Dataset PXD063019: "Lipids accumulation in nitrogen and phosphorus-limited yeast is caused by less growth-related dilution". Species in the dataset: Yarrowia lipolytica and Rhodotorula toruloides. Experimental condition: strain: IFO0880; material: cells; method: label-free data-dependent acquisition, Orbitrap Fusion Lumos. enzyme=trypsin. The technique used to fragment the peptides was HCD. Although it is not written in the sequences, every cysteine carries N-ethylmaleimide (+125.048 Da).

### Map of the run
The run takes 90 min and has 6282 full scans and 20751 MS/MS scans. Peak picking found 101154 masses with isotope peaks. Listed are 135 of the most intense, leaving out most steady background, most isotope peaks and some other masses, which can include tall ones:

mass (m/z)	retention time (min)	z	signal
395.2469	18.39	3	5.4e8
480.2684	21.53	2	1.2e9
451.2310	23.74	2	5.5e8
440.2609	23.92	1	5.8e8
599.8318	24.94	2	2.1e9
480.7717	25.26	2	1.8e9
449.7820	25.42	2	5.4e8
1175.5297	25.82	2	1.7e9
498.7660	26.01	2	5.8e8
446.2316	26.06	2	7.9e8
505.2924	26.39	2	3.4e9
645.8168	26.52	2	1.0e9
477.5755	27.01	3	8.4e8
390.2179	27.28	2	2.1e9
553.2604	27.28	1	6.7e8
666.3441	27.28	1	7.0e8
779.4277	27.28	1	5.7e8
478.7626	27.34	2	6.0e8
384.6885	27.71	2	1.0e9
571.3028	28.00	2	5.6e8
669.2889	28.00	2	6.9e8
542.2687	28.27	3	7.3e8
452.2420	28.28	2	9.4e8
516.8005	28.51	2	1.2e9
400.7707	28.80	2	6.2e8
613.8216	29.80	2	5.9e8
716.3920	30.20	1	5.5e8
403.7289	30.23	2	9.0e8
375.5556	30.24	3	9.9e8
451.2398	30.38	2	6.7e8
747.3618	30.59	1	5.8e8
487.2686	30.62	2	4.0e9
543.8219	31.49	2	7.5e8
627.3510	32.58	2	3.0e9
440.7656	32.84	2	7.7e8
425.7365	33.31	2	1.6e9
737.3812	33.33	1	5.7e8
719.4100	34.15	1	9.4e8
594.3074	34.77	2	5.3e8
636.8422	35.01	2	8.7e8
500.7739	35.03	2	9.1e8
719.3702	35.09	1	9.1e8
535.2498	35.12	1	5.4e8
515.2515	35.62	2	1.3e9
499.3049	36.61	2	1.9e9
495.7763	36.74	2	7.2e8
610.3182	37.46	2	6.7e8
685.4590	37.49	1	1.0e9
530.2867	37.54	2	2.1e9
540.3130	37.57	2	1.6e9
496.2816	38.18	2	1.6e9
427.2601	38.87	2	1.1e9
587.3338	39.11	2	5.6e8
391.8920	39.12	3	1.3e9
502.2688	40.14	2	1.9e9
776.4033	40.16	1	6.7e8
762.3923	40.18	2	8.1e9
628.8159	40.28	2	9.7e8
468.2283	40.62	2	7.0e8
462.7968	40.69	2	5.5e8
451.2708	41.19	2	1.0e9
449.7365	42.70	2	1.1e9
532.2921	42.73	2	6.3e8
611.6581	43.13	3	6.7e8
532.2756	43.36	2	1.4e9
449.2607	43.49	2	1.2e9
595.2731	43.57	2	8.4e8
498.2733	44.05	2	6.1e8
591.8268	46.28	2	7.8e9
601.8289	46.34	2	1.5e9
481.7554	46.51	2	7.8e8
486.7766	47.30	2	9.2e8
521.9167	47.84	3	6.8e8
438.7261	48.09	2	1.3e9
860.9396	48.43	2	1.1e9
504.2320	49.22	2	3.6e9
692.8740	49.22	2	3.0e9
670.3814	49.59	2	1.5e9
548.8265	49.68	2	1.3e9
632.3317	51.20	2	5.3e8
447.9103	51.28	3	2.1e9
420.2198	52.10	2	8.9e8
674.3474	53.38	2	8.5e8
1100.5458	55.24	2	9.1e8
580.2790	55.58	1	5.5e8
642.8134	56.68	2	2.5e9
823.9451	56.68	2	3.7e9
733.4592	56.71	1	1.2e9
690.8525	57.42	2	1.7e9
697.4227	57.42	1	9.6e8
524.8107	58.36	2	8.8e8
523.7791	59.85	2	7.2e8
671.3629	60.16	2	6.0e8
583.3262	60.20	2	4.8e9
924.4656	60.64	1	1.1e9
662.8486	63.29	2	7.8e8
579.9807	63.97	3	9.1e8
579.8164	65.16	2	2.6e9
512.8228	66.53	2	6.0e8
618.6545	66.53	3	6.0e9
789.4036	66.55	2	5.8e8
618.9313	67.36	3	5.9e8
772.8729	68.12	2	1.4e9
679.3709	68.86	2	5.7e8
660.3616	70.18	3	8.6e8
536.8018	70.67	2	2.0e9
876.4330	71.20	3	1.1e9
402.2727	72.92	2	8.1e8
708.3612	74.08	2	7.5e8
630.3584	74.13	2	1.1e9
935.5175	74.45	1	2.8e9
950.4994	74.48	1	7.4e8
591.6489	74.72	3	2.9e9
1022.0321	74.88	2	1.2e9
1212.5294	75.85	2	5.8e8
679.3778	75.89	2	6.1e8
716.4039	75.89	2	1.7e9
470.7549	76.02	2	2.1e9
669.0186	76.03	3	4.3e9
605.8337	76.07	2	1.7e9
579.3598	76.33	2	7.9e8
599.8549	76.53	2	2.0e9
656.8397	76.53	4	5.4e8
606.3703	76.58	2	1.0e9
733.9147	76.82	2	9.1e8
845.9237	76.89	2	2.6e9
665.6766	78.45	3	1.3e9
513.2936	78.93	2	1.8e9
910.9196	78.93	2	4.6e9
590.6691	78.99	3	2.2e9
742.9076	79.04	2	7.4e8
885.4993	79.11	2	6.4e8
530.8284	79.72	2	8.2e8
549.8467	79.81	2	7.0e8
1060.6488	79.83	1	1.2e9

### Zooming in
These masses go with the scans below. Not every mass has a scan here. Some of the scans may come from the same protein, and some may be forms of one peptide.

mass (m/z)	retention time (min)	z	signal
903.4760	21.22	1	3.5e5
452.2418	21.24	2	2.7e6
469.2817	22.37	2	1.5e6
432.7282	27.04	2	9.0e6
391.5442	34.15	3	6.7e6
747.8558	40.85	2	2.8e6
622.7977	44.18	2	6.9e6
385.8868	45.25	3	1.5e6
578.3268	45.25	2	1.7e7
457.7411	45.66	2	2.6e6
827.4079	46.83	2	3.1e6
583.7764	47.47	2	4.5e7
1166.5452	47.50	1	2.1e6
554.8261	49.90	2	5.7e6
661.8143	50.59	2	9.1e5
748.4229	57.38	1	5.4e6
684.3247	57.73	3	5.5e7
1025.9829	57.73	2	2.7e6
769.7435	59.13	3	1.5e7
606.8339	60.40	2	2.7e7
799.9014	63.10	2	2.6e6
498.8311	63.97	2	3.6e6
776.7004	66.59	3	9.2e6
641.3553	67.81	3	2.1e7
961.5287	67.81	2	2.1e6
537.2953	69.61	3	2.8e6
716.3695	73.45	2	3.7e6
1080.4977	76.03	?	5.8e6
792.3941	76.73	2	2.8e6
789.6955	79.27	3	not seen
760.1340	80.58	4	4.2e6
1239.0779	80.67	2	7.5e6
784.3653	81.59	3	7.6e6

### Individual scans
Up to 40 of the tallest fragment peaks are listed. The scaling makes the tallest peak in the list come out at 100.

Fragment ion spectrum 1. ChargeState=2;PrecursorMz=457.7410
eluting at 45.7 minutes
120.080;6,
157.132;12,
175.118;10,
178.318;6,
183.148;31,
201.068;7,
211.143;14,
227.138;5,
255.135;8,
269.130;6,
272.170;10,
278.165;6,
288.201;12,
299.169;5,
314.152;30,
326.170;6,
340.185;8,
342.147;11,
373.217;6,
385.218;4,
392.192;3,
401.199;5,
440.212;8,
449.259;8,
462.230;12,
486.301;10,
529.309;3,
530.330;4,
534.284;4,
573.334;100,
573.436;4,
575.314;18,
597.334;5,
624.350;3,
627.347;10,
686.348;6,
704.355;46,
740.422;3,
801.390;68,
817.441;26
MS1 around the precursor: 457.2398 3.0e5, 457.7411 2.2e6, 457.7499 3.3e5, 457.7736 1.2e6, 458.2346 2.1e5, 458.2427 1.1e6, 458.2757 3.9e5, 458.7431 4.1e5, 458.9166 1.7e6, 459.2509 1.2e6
Peak assignments: 175.12: y1+ | 272.17: y2+ | 278.17: y5-H2O++ | 314.15: a2+ | 342.15: b2+ | 373.22: y3+ | 392.19: y6-H2O++ | 401.20: y6++ | 486.30: y4+ | 573.33: y5+ | 801.39: y6+
What it could be:
* ICSLTPR [98%]
Probable second peptide in the scan: RLDLELR (2+), giving 288.20: y2+ | 385.22: b3+ | 530.33: y4+ | 627.35: b5+ | 740.42: b6+

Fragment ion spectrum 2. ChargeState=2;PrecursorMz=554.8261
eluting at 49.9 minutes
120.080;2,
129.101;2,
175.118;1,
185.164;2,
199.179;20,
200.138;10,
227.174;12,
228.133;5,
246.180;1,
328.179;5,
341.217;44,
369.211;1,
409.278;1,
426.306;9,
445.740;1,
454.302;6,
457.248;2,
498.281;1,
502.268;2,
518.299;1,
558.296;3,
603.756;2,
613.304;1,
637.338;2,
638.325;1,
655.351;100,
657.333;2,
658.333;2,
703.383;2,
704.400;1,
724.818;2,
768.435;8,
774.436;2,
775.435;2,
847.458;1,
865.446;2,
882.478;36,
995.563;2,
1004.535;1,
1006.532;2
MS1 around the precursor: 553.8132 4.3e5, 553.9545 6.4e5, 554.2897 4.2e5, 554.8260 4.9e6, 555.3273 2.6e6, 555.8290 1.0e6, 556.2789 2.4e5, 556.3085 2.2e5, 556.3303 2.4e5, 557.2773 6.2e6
Peak assignments: 175.12: y1+ | 199.18: a2+ | 200.14: internal-IN-CO | 227.17: b2+ | 228.13: internal-IN | 328.18: y6++ | 341.22: b3+ | 369.21: internal-IPTG | 426.31: a4+ | 454.30: b4+ | 457.25: y4+ | 498.28: y9++ | 558.30: y5+ | 637.34: y6-H2O+ | 638.33: y6-NH3+ | 655.35: y6+ | 768.44: y7+ | 865.45: y8-NH3+ | 882.48: y8+ | 995.56: y9+
What it could be:
* LINIPTGPQR [99%]

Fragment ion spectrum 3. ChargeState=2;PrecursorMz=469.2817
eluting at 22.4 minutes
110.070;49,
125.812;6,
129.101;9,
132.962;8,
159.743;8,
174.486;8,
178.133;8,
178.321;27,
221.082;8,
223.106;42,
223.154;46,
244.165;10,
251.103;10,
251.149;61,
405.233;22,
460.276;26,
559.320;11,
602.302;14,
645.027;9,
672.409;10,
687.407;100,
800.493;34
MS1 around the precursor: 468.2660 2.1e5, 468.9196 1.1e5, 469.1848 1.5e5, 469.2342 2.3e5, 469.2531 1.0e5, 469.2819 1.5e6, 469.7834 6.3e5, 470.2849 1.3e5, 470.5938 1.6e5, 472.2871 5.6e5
Peak assignments: 110.07: H immonium | 129.10: y1-H2O+ | 223.15: a2+ | 251.15: b2+ | 460.28: precursor-H2O++ | 687.41: y6+ | 800.49: y7+
What it could be:
* HIAAERIK [90%]

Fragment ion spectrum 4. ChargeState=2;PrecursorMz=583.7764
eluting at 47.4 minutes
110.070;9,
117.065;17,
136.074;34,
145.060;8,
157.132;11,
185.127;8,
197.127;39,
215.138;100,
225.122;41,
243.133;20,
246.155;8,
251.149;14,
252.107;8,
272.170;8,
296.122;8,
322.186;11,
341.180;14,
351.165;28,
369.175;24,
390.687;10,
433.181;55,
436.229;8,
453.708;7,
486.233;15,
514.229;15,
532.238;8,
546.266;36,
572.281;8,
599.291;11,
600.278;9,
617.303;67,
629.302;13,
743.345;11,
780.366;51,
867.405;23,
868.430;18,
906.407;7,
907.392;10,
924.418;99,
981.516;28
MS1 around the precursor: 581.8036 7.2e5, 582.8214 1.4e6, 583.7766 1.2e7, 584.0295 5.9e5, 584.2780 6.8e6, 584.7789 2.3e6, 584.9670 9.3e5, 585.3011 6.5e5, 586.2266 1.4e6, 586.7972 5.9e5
Peak assignments: 110.07: H immonium | 117.07: internal-GS-CO | 136.07: Y immonium | 145.06: internal-GS | 157.13: internal-AL-CO | 185.13: internal-AL | 215.14: a2+ | 225.12: b2-H2O+ | 243.13: b2+ | 251.15: internal-LH | 252.11: internal-HN | 296.12: y2+ | 322.19: internal-ALH | 369.18: b4-H2O+ | 390.69: y6++ | 433.18: y3+ | 436.23: internal-ALHN | 453.71: y8-H2O++ | 532.24: b5-H2O+ | 546.27: y4+ | 600.28: y5-NH3+ | 617.30: y5+ | 780.37: y6+ | 867.41: y7+ | 906.41: y8-H2O+ | 907.39: y8-NH3+ | 924.42: y8+
What it could be:
* ELGSYALHNY [99%]

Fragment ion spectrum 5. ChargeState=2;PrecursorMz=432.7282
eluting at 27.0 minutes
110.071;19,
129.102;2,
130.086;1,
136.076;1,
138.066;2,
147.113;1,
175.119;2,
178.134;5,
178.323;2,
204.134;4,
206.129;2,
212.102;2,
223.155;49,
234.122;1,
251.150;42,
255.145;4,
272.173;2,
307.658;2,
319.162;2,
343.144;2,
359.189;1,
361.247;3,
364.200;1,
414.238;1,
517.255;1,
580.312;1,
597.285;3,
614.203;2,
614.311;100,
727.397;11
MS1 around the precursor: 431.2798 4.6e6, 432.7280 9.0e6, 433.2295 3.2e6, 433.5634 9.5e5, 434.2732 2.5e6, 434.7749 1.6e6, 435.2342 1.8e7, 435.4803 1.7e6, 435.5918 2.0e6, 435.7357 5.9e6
Peak assignments: 110.07: H immonium | 175.12: y1+ | 212.10: internal-PN | 223.16: a2+ | 251.15: b2+ | 255.15: y2-NH3+ | 272.17: y2+ | 307.66: y5++ | 343.14: internal-PNM | 364.20: y6++ | 517.26: y4+ | 597.29: y5-NH3+ | 614.31: y5+ | 727.40: y6+
What it could be:
* HLPNMPR [99%]

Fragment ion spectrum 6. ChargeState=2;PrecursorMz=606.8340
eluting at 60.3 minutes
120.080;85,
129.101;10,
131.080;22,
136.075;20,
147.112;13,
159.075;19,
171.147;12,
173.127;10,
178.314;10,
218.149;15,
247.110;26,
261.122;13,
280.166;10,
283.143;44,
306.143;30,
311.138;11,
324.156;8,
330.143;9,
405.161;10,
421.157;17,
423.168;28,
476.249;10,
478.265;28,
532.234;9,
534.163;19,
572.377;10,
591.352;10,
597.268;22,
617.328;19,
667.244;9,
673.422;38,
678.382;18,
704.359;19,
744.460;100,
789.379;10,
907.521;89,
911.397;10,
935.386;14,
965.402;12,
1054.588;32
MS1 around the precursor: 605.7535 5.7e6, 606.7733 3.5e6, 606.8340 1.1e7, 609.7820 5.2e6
Peak assignments: 120.08: F immonium | 129.10: y1-H2O+ | 131.08: a2+ | 136.08: Y immonium | 147.11: y1+ | 159.08: b2+ | 218.15: y2+ | 283.14: internal-FY-CO | 306.14: b3+ | 311.14: internal-FY | 572.38: y5+ | 673.42: y6+ | 744.46: y7+ | 907.52: y8+ | 1054.59: y9+
What it could be:
* SAFYATQLIAK [99%]

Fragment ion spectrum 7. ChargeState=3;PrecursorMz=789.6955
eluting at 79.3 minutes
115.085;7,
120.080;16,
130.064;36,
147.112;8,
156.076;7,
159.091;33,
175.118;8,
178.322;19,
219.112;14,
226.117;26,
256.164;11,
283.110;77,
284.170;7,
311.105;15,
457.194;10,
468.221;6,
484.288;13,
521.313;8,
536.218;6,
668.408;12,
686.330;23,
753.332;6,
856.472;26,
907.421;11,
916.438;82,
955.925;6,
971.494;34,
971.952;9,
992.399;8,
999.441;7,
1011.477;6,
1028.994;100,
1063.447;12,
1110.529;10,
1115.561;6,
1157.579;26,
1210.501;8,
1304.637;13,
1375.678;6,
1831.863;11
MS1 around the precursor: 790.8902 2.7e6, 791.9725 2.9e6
Peak assignments: 120.08: F immonium | 147.11: y1+ | 159.09: W immonium | 219.11: internal-AF | 226.12: internal-PQ | 283.11: a2+ | 284.17: y2+ | 311.11: b2+ | 457.19: internal-PTEE | 484.29: y4+ | 536.22: b4+ | 668.41: y6+ | 686.33: y18+++ | 856.47: y8+ | 907.42: y16-H2O++ | 916.44: y16++ | 971.49: y9+ | 971.95: y17-NH3++ | 992.40: b8+ | 999.44: b9-CH4SO+ | 1028.99: y18++ | 1063.45: b9+ | 1110.53: y19++ | 1157.58: y10+ | 1210.50: b10+ | 1304.64: y11+ | 1375.68: y12+ | 1831.86: y16+
What it could be:
* M[+15.9949]YPQPTEEAFWDGMAISLHK [99%]

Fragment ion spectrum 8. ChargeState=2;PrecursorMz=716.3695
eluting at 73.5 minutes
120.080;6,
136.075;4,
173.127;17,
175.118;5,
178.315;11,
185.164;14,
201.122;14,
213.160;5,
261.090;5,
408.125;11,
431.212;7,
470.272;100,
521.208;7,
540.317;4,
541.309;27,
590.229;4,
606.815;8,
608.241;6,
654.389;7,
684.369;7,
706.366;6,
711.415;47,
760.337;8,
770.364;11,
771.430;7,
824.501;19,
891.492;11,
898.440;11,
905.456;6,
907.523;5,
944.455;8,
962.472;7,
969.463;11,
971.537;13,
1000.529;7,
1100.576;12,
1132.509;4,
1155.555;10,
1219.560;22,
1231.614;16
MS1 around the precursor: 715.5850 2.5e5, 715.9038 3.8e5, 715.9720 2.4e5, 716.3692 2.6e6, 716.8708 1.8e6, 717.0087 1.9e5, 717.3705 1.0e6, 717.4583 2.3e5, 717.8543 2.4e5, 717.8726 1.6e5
Peak assignments: 173.13: a2+ | 175.12: y1+ | 201.12: b2+ | 261.09: internal-ME | 408.13: internal-MEM[+15.9949] | 470.27: y4+ | 521.21: internal-IMEM[+15.9949] | 541.31: y5+ | 590.23: b5-H2O+ | 608.24: b5+ | 654.39: y6+ | 684.37: precursor-CH4SO++ | 711.42: y7+ | 760.34: b7-H2O+ | 824.50: y8+ | 944.46: b9-H2O+ | 962.47: b9+ | 971.54: y9+ | 1100.58: y10+ | 1231.61: y11+
What it could be:
* SIMEM[+15.9949]LGLAPPTR [99%]

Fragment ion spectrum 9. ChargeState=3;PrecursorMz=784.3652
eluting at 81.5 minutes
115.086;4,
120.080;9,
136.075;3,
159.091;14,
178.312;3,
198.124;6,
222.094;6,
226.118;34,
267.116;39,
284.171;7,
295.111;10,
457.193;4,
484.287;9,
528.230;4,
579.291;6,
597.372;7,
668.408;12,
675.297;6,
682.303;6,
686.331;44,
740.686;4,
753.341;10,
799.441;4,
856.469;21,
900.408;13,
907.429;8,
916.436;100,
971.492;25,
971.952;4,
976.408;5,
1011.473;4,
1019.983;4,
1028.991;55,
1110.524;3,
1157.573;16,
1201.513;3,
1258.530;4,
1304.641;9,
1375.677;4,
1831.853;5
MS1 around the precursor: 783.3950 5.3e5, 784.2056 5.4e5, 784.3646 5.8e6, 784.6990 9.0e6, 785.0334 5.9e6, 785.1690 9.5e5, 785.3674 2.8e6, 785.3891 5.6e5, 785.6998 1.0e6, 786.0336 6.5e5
Against scan 7, this peptide measures about 15.99 Da lighter. The peaks in common include scan 7's y10+, y11+, y12+, y16+, y16++, y18++, y18+++ and y19++. Moved by the same mass: scan 7's b2+ to 295.11, b8+ to 976.41.
Peak assignments: 120.08: F immonium | 136.08: Y immonium | 159.09: W immonium | 198.12: internal-PQ-CO | 226.12: internal-PQ | 267.12: a2+ | 284.17: y2+ | 295.11: b2+ | 457.19: internal-PTEE | 484.29: y4+ | 528.23: internal-PTEEA | 579.29: y10++ | 597.37: y5+ | 668.41: y6+ | 675.30: internal-PTEEAF | 682.30: internal-PQPTEE | 686.33: y18+++ | 740.69: y19+++ | 799.44: y7+ | 856.47: y8+ | 907.43: y16-H2O++ | 916.44: y16++ | 971.49: y9+ | 971.95: y17-NH3++ | 976.41: b8+ | 1019.98: y18-H2O++ | 1028.99: y18++ | 1110.52: y19++ | 1157.57: y10+ | 1304.64: y11+ | 1375.68: y12+ | 1831.85: y16+
What it could be:
* MYPQPTEEAFWDGMAISLHK [99%]

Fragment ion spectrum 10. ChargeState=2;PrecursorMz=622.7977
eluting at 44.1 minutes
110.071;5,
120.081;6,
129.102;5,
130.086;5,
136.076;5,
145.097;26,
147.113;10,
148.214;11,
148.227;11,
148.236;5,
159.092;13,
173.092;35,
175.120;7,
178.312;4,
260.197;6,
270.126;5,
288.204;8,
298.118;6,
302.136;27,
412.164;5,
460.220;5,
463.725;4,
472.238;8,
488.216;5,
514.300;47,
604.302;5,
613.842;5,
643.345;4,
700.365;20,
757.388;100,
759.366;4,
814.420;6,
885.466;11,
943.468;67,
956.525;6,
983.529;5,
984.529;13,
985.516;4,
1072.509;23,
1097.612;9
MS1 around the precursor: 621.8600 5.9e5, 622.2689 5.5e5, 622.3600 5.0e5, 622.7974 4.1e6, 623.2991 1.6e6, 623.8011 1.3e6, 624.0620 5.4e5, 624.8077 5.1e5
Peak assignments: 145.10: a2+ | 159.09: W immonium | 173.09: b2+ | 175.12: y1+ | 288.20: y2+ | 302.14: b3+ | 460.22: a4+ | 463.73: y8-NH3++ | 472.24: y8++ | 488.22: b4+ | 514.30: y4+ | 643.35: y5+ | 700.37: y6+ | 757.39: y7+ | 943.47: y8+ | 1072.51: y9+
What it could be:
* TAEWGGEPEIR [99%]

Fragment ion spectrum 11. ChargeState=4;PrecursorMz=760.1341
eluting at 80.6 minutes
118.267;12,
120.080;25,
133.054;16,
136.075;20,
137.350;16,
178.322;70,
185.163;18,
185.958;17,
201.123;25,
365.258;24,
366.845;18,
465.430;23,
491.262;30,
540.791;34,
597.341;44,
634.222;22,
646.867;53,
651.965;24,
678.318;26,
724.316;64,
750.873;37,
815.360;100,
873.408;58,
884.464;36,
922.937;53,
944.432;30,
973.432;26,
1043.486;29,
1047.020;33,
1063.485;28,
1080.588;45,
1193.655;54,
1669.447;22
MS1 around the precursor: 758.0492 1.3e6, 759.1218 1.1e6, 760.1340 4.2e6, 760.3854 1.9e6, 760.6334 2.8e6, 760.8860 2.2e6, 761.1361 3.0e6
Peak assignments: 120.08: F immonium | 136.08: Y immonium | 201.12: internal-LS | 491.26: b9++ | 540.79: b10++ | 597.34: b11++ | 646.87: b12++ | 678.32: y6+ | 724.32: y13++ | 815.36: y15-NH3++ | 873.41: y16++ | 884.46: b8+ | 922.94: y17++ | 944.43: y8+ | 1043.49: y9+ | 1080.59: b10+ | 1193.66: b11+
What it could be:
* ALSLHYQAPVIVVQAGTDMVEHGSDFPR [90%]

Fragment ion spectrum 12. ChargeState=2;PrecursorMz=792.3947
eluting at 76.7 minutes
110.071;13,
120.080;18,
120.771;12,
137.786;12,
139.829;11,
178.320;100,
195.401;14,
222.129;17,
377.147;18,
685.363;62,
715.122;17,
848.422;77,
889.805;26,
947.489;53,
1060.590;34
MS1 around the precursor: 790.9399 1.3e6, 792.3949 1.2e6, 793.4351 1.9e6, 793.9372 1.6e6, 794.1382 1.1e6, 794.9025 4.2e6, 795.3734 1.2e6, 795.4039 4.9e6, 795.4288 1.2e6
Peak assignments: 120.08: F immonium | 377.15: b4+ | 685.36: y6+ | 848.42: y7+ | 947.49: y8+ | 1060.59: y9+
What it could be:
* FGGDFLVYPGDQLR [90%]

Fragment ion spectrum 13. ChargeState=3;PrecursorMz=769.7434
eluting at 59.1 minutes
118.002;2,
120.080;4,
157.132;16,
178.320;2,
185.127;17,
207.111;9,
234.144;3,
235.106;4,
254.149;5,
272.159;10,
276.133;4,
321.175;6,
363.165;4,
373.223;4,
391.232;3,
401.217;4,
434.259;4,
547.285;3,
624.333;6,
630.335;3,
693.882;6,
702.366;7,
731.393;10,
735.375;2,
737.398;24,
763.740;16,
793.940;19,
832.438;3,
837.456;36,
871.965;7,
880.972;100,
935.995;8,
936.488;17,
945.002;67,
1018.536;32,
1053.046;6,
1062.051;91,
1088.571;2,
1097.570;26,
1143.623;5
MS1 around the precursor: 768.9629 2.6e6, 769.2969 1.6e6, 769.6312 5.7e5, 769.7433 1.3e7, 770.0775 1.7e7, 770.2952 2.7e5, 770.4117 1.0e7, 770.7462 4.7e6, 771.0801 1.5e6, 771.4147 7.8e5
Peak assignments: 120.08: F immonium | 157.13: a2+ | 185.13: b2+ | 207.11: internal-SF-CO | 234.14: y2+ | 235.11: internal-SF | 254.15: b3-H2O+ | 272.16: b3+ | 276.13: internal-FQ | 321.18: y3+ | 363.17: internal-SFQ | 401.22: b4-H2O+ | 434.26: y4+ | 547.29: b5+ | 693.88: y13++ | 731.39: y7+ | 737.40: y14++ | 763.74: precursor-H2O+++ | 793.94: y15++ | 832.44: y8+ | 871.97: y17-H2O++ | 880.97: y17++ | 936.00: y18-H2O++ | 936.49: y18-NH3++ | 945.00: y18++ | 1018.54: y19++ | 1053.05: y20-H2O++ | 1062.05: y20++ | 1088.57: y21-H2O++ | 1097.57: y21++ | 1143.62: y11+
What it could be:
* LASFQSSISSRPTLTPAEISSK [99%]

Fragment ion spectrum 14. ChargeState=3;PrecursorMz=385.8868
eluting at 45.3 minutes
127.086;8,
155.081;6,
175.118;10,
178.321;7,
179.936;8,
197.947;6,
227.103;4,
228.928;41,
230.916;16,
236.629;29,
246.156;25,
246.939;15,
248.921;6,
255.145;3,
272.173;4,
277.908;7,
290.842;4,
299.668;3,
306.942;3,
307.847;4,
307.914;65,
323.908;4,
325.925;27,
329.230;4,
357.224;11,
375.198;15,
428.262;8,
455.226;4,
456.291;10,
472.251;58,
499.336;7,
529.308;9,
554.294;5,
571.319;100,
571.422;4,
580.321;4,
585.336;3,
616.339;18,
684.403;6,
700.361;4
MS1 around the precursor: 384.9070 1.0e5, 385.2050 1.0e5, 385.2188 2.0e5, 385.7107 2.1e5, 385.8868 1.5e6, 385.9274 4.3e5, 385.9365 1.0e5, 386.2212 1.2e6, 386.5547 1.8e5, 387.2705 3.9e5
Peak assignments: 175.12: y1+ | 227.10: internal-PE | 236.63: y4++ | 246.16: y2+ | 329.23: a3+ | 357.22: b3+ | 375.20: y3+ | 455.23: y4-NH3+ | 456.29: b4+ | 472.25: y4+ | 554.29: b5-NH3+ | 571.32: b5+ | 585.34: y5+ | 684.40: b6+ | 700.36: y6+
What it could be:
* RSLVDLPEAR [99%]

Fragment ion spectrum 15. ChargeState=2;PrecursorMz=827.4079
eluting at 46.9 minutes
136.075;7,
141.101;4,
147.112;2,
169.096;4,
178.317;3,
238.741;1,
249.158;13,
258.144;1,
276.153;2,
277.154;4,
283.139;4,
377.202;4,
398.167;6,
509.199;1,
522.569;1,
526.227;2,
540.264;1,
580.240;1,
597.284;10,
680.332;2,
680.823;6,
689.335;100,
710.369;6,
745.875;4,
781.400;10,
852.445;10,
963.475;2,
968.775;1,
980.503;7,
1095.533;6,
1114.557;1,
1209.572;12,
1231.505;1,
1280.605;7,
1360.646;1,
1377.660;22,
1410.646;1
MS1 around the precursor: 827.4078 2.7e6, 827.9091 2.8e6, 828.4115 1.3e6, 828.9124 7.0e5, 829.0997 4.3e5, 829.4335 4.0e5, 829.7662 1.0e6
Peak assignments: 136.08: Y immonium | 141.10: internal-PA-CO | 147.11: y1+ | 169.10: internal-PA | 249.16: a2+ | 258.14: y2-H2O+ | 276.15: y2+ | 277.15: b2+ | 283.14: internal-PAN | 377.20: y3+ | 398.17: internal-PAND | 526.23: internal-PANDQ | 540.26: y4+ | 597.28: y5+ | 680.33: y13-H2O++ | 680.82: y13-NH3++ | 689.34: y13++ | 710.37: y6+ | 745.88: y14++ | 781.40: y7+ | 852.45: y8+ | 963.48: y9-NH3+ | 980.50: y9+ | 1095.53: y10+ | 1114.56: b11+ | 1209.57: y11+ | 1280.61: y12+ | 1360.65: b13-H2O+ | 1377.66: y13+
What it could be:
* YLPANDQAALGYTEK [99%]

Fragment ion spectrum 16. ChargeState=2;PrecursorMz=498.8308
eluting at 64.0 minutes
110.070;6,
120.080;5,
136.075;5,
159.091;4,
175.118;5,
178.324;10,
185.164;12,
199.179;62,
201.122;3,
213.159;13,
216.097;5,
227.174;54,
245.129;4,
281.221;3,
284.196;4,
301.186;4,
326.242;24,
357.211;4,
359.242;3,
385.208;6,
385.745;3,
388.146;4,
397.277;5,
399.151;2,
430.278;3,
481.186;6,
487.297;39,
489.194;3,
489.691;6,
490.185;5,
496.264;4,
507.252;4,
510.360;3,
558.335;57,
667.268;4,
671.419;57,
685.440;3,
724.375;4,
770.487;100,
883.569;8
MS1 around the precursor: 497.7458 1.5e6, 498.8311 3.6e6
Peak assignments: 175.12: y1+ | 185.16: internal-IV-CO | 199.18: a2+ | 213.16: internal-IV | 227.17: b2+ | 284.20: internal-VLA | 326.24: b3+ | 359.24: y3+ | 385.75: y8++ | 397.28: internal-IVLA | 430.28: y4+ | 487.30: y5+ | 510.36: b5+ | 558.34: y6+ | 671.42: y7+ | 770.49: y8+ | 883.57: y9+
What it could be:
* IIVLAGAALR [99%]

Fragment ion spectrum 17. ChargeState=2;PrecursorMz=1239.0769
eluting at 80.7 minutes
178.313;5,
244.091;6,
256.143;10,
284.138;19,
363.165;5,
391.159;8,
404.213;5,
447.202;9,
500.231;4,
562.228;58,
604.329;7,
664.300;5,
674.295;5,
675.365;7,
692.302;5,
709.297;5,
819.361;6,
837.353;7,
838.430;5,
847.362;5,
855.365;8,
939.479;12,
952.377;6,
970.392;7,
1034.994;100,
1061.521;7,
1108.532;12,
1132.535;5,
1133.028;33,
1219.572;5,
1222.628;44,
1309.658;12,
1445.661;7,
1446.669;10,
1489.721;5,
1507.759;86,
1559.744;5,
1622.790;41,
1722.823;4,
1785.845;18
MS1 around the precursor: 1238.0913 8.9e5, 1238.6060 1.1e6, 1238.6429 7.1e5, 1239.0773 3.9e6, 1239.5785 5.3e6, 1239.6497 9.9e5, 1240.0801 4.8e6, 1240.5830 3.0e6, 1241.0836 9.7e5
Peak assignments: 244.09: b3-H2O+ | 256.14: internal-PW-CO | 284.14: internal-PW | 391.16: b4-H2O+ | 404.21: y4+ | 447.20: internal-PWY | 562.23: internal-PWYD | 604.33: y6+ | 674.30: b6-H2O+ | 675.37: y7+ | 692.30: b6+ | 837.35: b7-H2O+ | 838.43: y8+ | 855.37: b7+ | 939.48: y9+ | 952.38: b8-H2O+ | 970.39: b8+ | 1034.99: y19++ | 1108.53: y20++ | 1222.63: y12+ | 1309.66: y13+ | 1507.76: y15+ | 1622.79: y16+ | 1785.85: y17+
What it could be:
* SSSFPWYDPTSPSVTYASLDAAK [99%]

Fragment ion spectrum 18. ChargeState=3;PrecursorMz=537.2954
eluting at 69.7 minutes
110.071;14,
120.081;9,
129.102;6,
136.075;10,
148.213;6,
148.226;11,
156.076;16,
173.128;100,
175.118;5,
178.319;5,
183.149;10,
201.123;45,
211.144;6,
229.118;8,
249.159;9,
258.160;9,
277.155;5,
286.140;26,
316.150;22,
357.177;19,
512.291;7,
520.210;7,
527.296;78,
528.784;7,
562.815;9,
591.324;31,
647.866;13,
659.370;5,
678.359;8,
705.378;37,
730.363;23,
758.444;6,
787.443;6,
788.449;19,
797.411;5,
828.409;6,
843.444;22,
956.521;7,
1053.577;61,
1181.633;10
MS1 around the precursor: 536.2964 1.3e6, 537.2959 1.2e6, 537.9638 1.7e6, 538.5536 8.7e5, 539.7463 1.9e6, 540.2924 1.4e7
Peak assignments: 110.07: H immonium | 173.13: a2+ | 175.12: y1+ | 183.15: internal-PI-CO | 201.12: b2+ | 211.14: internal-PI | 229.12: internal-DI | 286.14: internal-DIG | 316.15: b3+ | 357.18: y6-NH3++ | 512.29: y4+ | 527.30: y9++ | 562.82: y10++ | 591.32: y11++ | 647.87: y12++ | 705.38: y13++ | 730.36: y6+ | 843.44: y7+ | 956.52: y8+ | 1053.58: y9+ | 1181.63: y11+
What it could be:
* TVDIGAPILSMHSIR [99%]

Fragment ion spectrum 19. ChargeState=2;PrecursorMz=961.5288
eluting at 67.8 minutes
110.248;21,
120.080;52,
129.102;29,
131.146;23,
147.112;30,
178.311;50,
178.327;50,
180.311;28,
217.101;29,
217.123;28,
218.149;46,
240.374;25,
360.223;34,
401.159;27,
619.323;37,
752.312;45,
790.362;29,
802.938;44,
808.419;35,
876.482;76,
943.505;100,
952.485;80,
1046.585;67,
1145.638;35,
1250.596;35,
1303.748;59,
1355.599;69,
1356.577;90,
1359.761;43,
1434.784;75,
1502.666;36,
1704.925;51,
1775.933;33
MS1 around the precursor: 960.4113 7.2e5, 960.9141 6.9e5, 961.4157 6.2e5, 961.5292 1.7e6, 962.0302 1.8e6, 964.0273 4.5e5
Peak assignments: 120.08: F immonium | 129.10: y1-H2O+ | 147.11: y1+ | 218.15: y2+ | 360.22: y4+ | 619.32: y6+ | 802.94: y16++ | 876.48: b9+ | 1046.59: y10+ | 1145.64: y11+ | 1303.75: b13+ | 1359.76: y13+ | 1434.78: b14+ | 1704.93: b17+ | 1775.93: b18+
What it could be:
* VAFTGSTLVGRTIMQAAAK [99%]

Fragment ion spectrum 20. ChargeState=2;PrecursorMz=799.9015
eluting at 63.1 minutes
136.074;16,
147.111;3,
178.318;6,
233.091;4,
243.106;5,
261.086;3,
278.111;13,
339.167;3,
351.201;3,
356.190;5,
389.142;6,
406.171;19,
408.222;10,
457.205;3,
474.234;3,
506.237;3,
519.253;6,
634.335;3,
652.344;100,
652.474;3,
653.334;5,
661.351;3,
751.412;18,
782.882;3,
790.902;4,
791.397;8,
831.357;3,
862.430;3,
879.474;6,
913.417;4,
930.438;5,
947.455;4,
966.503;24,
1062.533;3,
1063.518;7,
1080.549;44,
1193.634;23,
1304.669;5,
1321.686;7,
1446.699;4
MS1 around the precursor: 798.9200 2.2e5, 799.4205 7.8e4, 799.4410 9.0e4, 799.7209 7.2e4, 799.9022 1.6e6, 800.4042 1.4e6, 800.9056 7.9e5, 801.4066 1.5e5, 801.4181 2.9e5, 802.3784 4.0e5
Peak assignments: 136.07: Y immonium | 147.11: y1+ | 243.11: internal-NQ | 261.09: b2-NH3+ | 278.11: b2+ | 351.20: y3+ | 356.19: internal-NQL | 389.14: b3-NH3+ | 406.17: b3+ | 408.22: y4+ | 506.24: internal-PFGGF | 519.25: b4+ | 652.34: y6+ | 661.35: y12++ | 751.41: y7+ | 790.90: precursor-H2O++ | 791.40: precursor-NH3++ | 831.36: b7-NH3+ | 879.47: y8+ | 930.44: b8-NH3+ | 947.46: b8+ | 966.50: y9+ | 1062.53: y10-H2O+ | 1063.52: y10-NH3+ | 1080.55: y10+ | 1193.63: y11+ | 1304.67: y12-NH3+ | 1321.69: y12+
What it could be:
* YNQLNSQVPFGGFK [99%]

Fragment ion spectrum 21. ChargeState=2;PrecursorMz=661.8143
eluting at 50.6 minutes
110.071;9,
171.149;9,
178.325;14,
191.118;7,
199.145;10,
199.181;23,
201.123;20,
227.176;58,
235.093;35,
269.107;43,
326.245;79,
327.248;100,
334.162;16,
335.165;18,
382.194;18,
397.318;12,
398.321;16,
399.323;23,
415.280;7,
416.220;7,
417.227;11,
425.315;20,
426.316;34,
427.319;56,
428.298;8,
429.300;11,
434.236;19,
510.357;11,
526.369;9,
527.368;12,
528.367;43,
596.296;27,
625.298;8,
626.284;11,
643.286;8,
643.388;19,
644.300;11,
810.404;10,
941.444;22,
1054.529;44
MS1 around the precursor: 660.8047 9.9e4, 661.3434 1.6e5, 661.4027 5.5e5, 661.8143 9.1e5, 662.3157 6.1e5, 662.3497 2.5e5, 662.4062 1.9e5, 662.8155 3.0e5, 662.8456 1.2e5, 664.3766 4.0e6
Peak assignments: 110.07: H immonium | 269.11: b2+ | 382.19: b3+ | 596.30: y11++ | 810.40: y8+ | 941.44: y9+ | 1054.53: y10+
What it could be:
* MHLMYSLGADGK [90%]

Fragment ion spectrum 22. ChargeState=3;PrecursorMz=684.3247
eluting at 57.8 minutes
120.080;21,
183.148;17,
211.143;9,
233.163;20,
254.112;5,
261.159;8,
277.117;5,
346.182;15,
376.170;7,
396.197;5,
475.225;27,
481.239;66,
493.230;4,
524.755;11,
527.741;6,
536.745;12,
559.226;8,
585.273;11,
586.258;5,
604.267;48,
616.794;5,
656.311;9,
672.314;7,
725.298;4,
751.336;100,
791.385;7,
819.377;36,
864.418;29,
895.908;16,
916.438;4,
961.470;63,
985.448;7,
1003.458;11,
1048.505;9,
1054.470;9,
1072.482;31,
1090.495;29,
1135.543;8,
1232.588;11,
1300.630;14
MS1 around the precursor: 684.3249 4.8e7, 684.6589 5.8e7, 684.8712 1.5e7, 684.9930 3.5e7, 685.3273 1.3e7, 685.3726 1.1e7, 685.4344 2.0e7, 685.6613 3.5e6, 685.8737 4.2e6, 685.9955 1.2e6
Peak assignments: 120.08: F immonium | 183.15: internal-PL-CO | 211.14: internal-PL | 233.16: a2+ | 261.16: b2+ | 277.12: internal-FE | 346.18: y3+ | 376.17: y6++ | 475.23: y4+ | 481.24: y8++ | 493.23: b9-H2O++ | 524.76: y9++ | 536.75: b10-H2O++ | 585.27: b11-H2O++ | 586.26: y5-H2O+ | 604.27: y5+ | 616.79: y11++ | 656.31: b6+ | 751.34: y6+ | 791.39: a7+ | 819.38: b7+ | 864.42: y7+ | 895.91: y16++ | 916.44: b8+ | 961.47: y8+ | 985.45: b9-H2O+ | 1003.46: b9+ | 1048.51: y9+ | 1072.48: b10-H2O+ | 1090.50: b10+ | 1135.54: y10+ | 1232.59: y11+ | 1300.63: b12+
What it could be:
* LFSGHNYPSSPLFEEGNR [99%]

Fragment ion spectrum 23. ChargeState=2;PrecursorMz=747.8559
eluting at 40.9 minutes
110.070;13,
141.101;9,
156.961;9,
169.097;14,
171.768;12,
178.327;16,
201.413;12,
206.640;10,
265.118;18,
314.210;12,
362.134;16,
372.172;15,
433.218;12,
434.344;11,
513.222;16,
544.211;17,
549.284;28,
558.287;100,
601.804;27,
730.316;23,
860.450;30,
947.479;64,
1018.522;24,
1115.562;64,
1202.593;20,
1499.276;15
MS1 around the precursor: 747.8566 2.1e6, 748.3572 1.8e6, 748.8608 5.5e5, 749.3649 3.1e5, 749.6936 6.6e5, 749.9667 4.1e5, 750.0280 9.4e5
Peak assignments: 141.10: internal-PA-CO | 169.10: internal-PA | 265.12: a2+ | 362.13: b3-H2O+ | 549.28: y11-H2O++ | 558.29: y11++ | 601.80: y12++ | 860.45: y8+ | 947.48: y9+ | 1018.52: y10+ | 1115.56: y11+ | 1202.59: y12+
What it could be:
* EYSPASGGETIEVR [90%]

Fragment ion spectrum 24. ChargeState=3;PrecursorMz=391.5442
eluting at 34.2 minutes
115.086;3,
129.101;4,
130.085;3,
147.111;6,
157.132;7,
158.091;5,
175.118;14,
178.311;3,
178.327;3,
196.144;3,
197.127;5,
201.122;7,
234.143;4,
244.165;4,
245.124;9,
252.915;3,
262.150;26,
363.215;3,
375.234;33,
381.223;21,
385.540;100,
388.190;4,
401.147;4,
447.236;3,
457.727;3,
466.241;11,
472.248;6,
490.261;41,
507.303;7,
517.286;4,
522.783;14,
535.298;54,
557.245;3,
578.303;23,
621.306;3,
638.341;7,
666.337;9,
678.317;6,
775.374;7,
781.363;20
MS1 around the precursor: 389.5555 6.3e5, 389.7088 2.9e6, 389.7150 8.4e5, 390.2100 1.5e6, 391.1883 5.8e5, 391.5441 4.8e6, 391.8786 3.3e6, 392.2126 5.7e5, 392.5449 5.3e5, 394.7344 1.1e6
Peak assignments: nothing assigned
What it could be: unassigned

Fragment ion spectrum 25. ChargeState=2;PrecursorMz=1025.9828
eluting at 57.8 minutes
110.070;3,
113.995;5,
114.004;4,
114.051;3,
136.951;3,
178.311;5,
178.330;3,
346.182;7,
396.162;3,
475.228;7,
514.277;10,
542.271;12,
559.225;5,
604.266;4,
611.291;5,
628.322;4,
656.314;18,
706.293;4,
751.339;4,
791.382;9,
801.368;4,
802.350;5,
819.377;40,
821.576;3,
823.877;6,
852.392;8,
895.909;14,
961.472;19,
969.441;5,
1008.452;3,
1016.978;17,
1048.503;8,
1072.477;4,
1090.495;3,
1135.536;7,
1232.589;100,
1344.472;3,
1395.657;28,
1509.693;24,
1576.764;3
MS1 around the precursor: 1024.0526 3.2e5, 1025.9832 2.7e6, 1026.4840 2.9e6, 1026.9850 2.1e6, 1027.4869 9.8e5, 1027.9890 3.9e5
Same neutral mass as scan 22, at another charge and at about the same time. Shared peaks include that scan's y4+, y5+, y6+, y8+, y9+, y10+, y11+ and y16++.
Peak assignments: 110.07: H immonium | 346.18: y3+ | 396.16: internal-SGHN | 475.23: y4+ | 514.28: a5+ | 542.27: b5+ | 604.27: y5+ | 628.32: a6+ | 656.31: b6+ | 751.34: y6+ | 791.38: a7+ | 801.37: b7-H2O+ | 802.35: b7-NH3+ | 819.38: b7+ | 823.88: y14++ | 852.39: y15++ | 895.91: y16++ | 961.47: y8+ | 969.44: y17++ | 1016.98: precursor-H2O++ | 1048.50: y9+ | 1072.48: b10-H2O+ | 1090.50: b10+ | 1135.54: y10+ | 1232.59: y11+ | 1395.66: y12+ | 1509.69: y13+
What it could be:
* LFSGHNYPSSPLFEEGNR [99%]

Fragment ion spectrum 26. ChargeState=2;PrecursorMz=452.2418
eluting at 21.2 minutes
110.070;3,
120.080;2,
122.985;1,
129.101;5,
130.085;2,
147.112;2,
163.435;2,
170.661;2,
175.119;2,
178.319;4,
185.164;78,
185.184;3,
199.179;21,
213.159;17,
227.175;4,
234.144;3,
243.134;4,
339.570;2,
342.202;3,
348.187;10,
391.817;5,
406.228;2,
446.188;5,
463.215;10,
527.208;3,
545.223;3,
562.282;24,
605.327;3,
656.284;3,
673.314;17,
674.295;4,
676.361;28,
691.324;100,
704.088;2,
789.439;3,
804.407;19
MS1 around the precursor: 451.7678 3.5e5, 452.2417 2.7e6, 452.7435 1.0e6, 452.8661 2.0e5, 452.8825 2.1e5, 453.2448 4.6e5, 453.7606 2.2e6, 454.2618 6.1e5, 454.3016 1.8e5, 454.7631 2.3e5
Peak assignments: 129.10: y1-H2O+ | 130.09: y1-NH3+ | 147.11: y1+ | 185.16: a2+ | 213.16: b2+ | 234.14: y2+ | 243.13: internal-IE | 342.20: b3+ | 348.19: y3+ | 446.19: y4-NH3+ | 463.22: y4+ | 562.28: y5+ | 673.31: y6-H2O+ | 674.30: y6-NH3+ | 691.32: y6+ | 804.41: y7+
What it could be:
* VIEVDNSK [99%]
Probable second peptide in the scan: LIAAQTGTK (2+), giving 227.18: b2+ | 406.23: y4+ | 605.33: y6+ | 676.36: y7+ | 789.44: y8+

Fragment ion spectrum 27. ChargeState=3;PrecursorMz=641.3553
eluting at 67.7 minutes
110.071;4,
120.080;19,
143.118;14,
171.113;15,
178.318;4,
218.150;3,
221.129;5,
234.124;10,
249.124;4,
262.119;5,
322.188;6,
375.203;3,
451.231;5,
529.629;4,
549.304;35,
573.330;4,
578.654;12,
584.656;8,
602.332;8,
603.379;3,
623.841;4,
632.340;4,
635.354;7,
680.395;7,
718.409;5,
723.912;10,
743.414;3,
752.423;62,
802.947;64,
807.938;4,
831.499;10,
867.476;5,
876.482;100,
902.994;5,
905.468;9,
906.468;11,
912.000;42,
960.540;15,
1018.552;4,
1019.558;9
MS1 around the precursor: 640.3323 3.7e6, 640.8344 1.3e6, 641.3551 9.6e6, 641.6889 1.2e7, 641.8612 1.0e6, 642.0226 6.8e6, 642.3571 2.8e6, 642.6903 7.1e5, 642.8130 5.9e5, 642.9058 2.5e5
The same neutral mass as scan 19, in a different charge state and at about the same time. Recurring here: scan 19's b9+, y2+ and y16++.
Peak assignments: 120.08: F immonium | 143.12: a2+ | 171.11: b2+ | 218.15: y2+ | 221.13: internal-FT-CO | 249.12: internal-FT | 573.33: y11++ | 584.66: y17+++ | 635.35: precursor-H2O+++ | 680.40: y13++ | 723.91: y14++ | 743.41: y15-H2O++ | 752.42: y15++ | 802.95: y16++ | 867.48: y17-H2O++ | 876.48: b9+ | 902.99: y18-H2O++ | 912.00: y18++
What it could be:
* VAFTGSTLVGRTIMQAAAK [99%]

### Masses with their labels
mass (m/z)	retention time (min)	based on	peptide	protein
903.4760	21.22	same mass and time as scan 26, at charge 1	VIEVDNSK	Aldehyde dehydrogenase (A0A0K3C8W2)
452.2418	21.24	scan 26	VIEVDNSK	Aldehyde dehydrogenase (A0A0K3C8W2)
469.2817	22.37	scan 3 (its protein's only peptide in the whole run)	HIAAERIK	PX domain-containing protein (A0A1D8NFJ7) (rests on one peptide)
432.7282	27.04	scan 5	HLPNMPR	non-specific serine/threonine protein kinase (A0A0K3CEV0)
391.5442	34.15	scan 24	unknown	-
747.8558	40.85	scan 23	EYSPASGGETIEVR	Aldehyde dehydrogenase (A0A0K3C8W2)
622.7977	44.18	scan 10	TAEWGGEPEIR	BY PROTMAP: gi|342321166|gb|EGU13101.1| Amidohydrolase family protein [Rhodotorula glutinis ATCC 204091] (A0A0K3CKJ7)
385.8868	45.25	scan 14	RSLVDLPEAR	RHTO0S07e02498g1_1 (A0A061AYB0)
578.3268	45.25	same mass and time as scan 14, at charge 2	RSLVDLPEAR	RHTO0S07e02498g1_1 (A0A061AYB0)
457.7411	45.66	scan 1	ICSLTPR	Protein transport protein SEC23 (A0A0K3C8Z8)
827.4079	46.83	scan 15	YLPANDQAALGYTEK	RNA polymerase II-associated protein (A0A0K3C479)
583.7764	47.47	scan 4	ELGSYALHNY	Aldehyde dehydrogenase (A0A0K3C8W2)
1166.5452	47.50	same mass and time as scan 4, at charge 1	ELGSYALHNY	Aldehyde dehydrogenase (A0A0K3C8W2)
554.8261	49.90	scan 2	LINIPTGPQR	RNA polymerase II-associated protein (A0A0K3C479)
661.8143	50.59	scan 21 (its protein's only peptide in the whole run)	MHLMYSLGADGK	H/ACA ribonucleoprotein complex subunit NOP10 (A0A0K3CMT5) (rests on one peptide)
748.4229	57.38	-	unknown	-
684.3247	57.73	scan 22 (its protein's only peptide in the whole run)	LFSGHNYPSSPLFEEGNR	Putative Metallo-beta-lactamase domain protein (A0A0K3C9J1) (rests on one peptide)
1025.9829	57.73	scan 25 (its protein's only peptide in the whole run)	LFSGHNYPSSPLFEEGNR	Putative Metallo-beta-lactamase domain protein (A0A0K3C9J1) (rests on one peptide)
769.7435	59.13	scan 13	LASFQSSISSRPTLTPAEISSK	non-specific serine/threonine protein kinase (A0A0K3CEV0)
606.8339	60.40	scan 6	SAFYATQLIAK	Aldehyde dehydrogenase (A0A0K3C8W2)
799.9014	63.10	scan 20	YNQLNSQVPFGGFK	Aldehyde dehydrogenase (A0A0K3C8W2)
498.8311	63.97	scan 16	IIVLAGAALR	RHTO0S07e02498g1_1 (A0A061AYB0)
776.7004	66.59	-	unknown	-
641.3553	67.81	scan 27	VAFTGSTLVGRTIMQAAAK	Aldehyde dehydrogenase (A0A0K3C8W2)
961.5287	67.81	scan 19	VAFTGSTLVGRTIMQAAAK	Aldehyde dehydrogenase (A0A0K3C8W2)
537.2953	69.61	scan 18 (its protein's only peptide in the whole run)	TVDIGAPILSMHSIR	aspartyl aminopeptidase (A0A0K3CL40) (rests on one peptide)
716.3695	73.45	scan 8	SIMEM[+15.9949]LGLAPPTR	Protein transport protein SEC23 (A0A0K3C8Z8)
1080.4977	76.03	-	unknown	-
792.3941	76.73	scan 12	FGGDFLVYPGDQLR	tRNA-splicing endonuclease subunit Sen34 (A0A0K3CLB9)
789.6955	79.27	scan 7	M[+15.9949]YPQPTEEAFWDGMAISLHK	RNA polymerase II-associated protein (A0A0K3C479)
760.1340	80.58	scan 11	ALSLHYQAPVIVVQAGTDMVEHGSDFPR	BY PROTMAP: gi|342321166|gb|EGU13101.1| Amidohydrolase family protein [Rhodotorula glutinis ATCC 204091] (A0A0K3CKJ7)
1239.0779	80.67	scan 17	SSSFPWYDPTSPSVTYASLDAAK	tRNA-splicing endonuclease subunit Sen34 (A0A0K3CLB9)
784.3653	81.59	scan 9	MYPQPTEEAFWDGMAISLHK	RNA polymerase II-associated protein (A0A0K3C479)

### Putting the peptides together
- Scans 1 and 8: 2 peptides of Protein transport protein SEC23 (FGENESH: predicted gene_2.157, A0A0K3C8Z8). These scans cover residues 199-211 and 452-458 of its 768 residues.
- Scans 2, 7, 9 and 15: 3 peptides of RNA polymerase II-associated protein (FGENESH: predicted gene_1.240, A0A0K3C479). These scans cover residues 30-39, 278-292 and 378-397 of its 463 residues.
- Scans 4, 6, 19, 20, 23, 26 and 27: 6 peptides of Aldehyde dehydrogenase (FGENESH: predicted gene_2.122, A0A0K3C8W2). These scans cover residues 31-44, 146-153, 203-213, 243-261, 458-471 and 478-487 of its 503 residues.
- Scans 5 and 13: 2 peptides of non-specific serine/threonine protein kinase (FGENESH: predicted gene_6.251, A0A0K3CEV0). These scans cover residues 56-62 and 201-222 of its 651 residues.
- Scans 10 and 11: 2 peptides of BY PROTMAP: gi|342321166|gb|EGU13101.1| Amidohydrolase family protein [Rhodotorula glutinis ATCC 204091] (FGENESH: predicted gene_12.210, A0A0K3CKJ7). These scans cover residues 303-341 of its 938 residues.
- Scans 12 and 17: 2 peptides of tRNA-splicing endonuclease subunit Sen34 (FGENESH: predicted gene_7.242, A0A0K3CLB9). These scans cover residues 216-238 and 274-287 of its 346 residues.
- Scans 14 and 16: 2 peptides of RHTO0S07e02498g1_1 (RHTO0S_07e02498g, A0A061AYB0). These scans cover residues 192-201 and 285-294 of its 320 residues.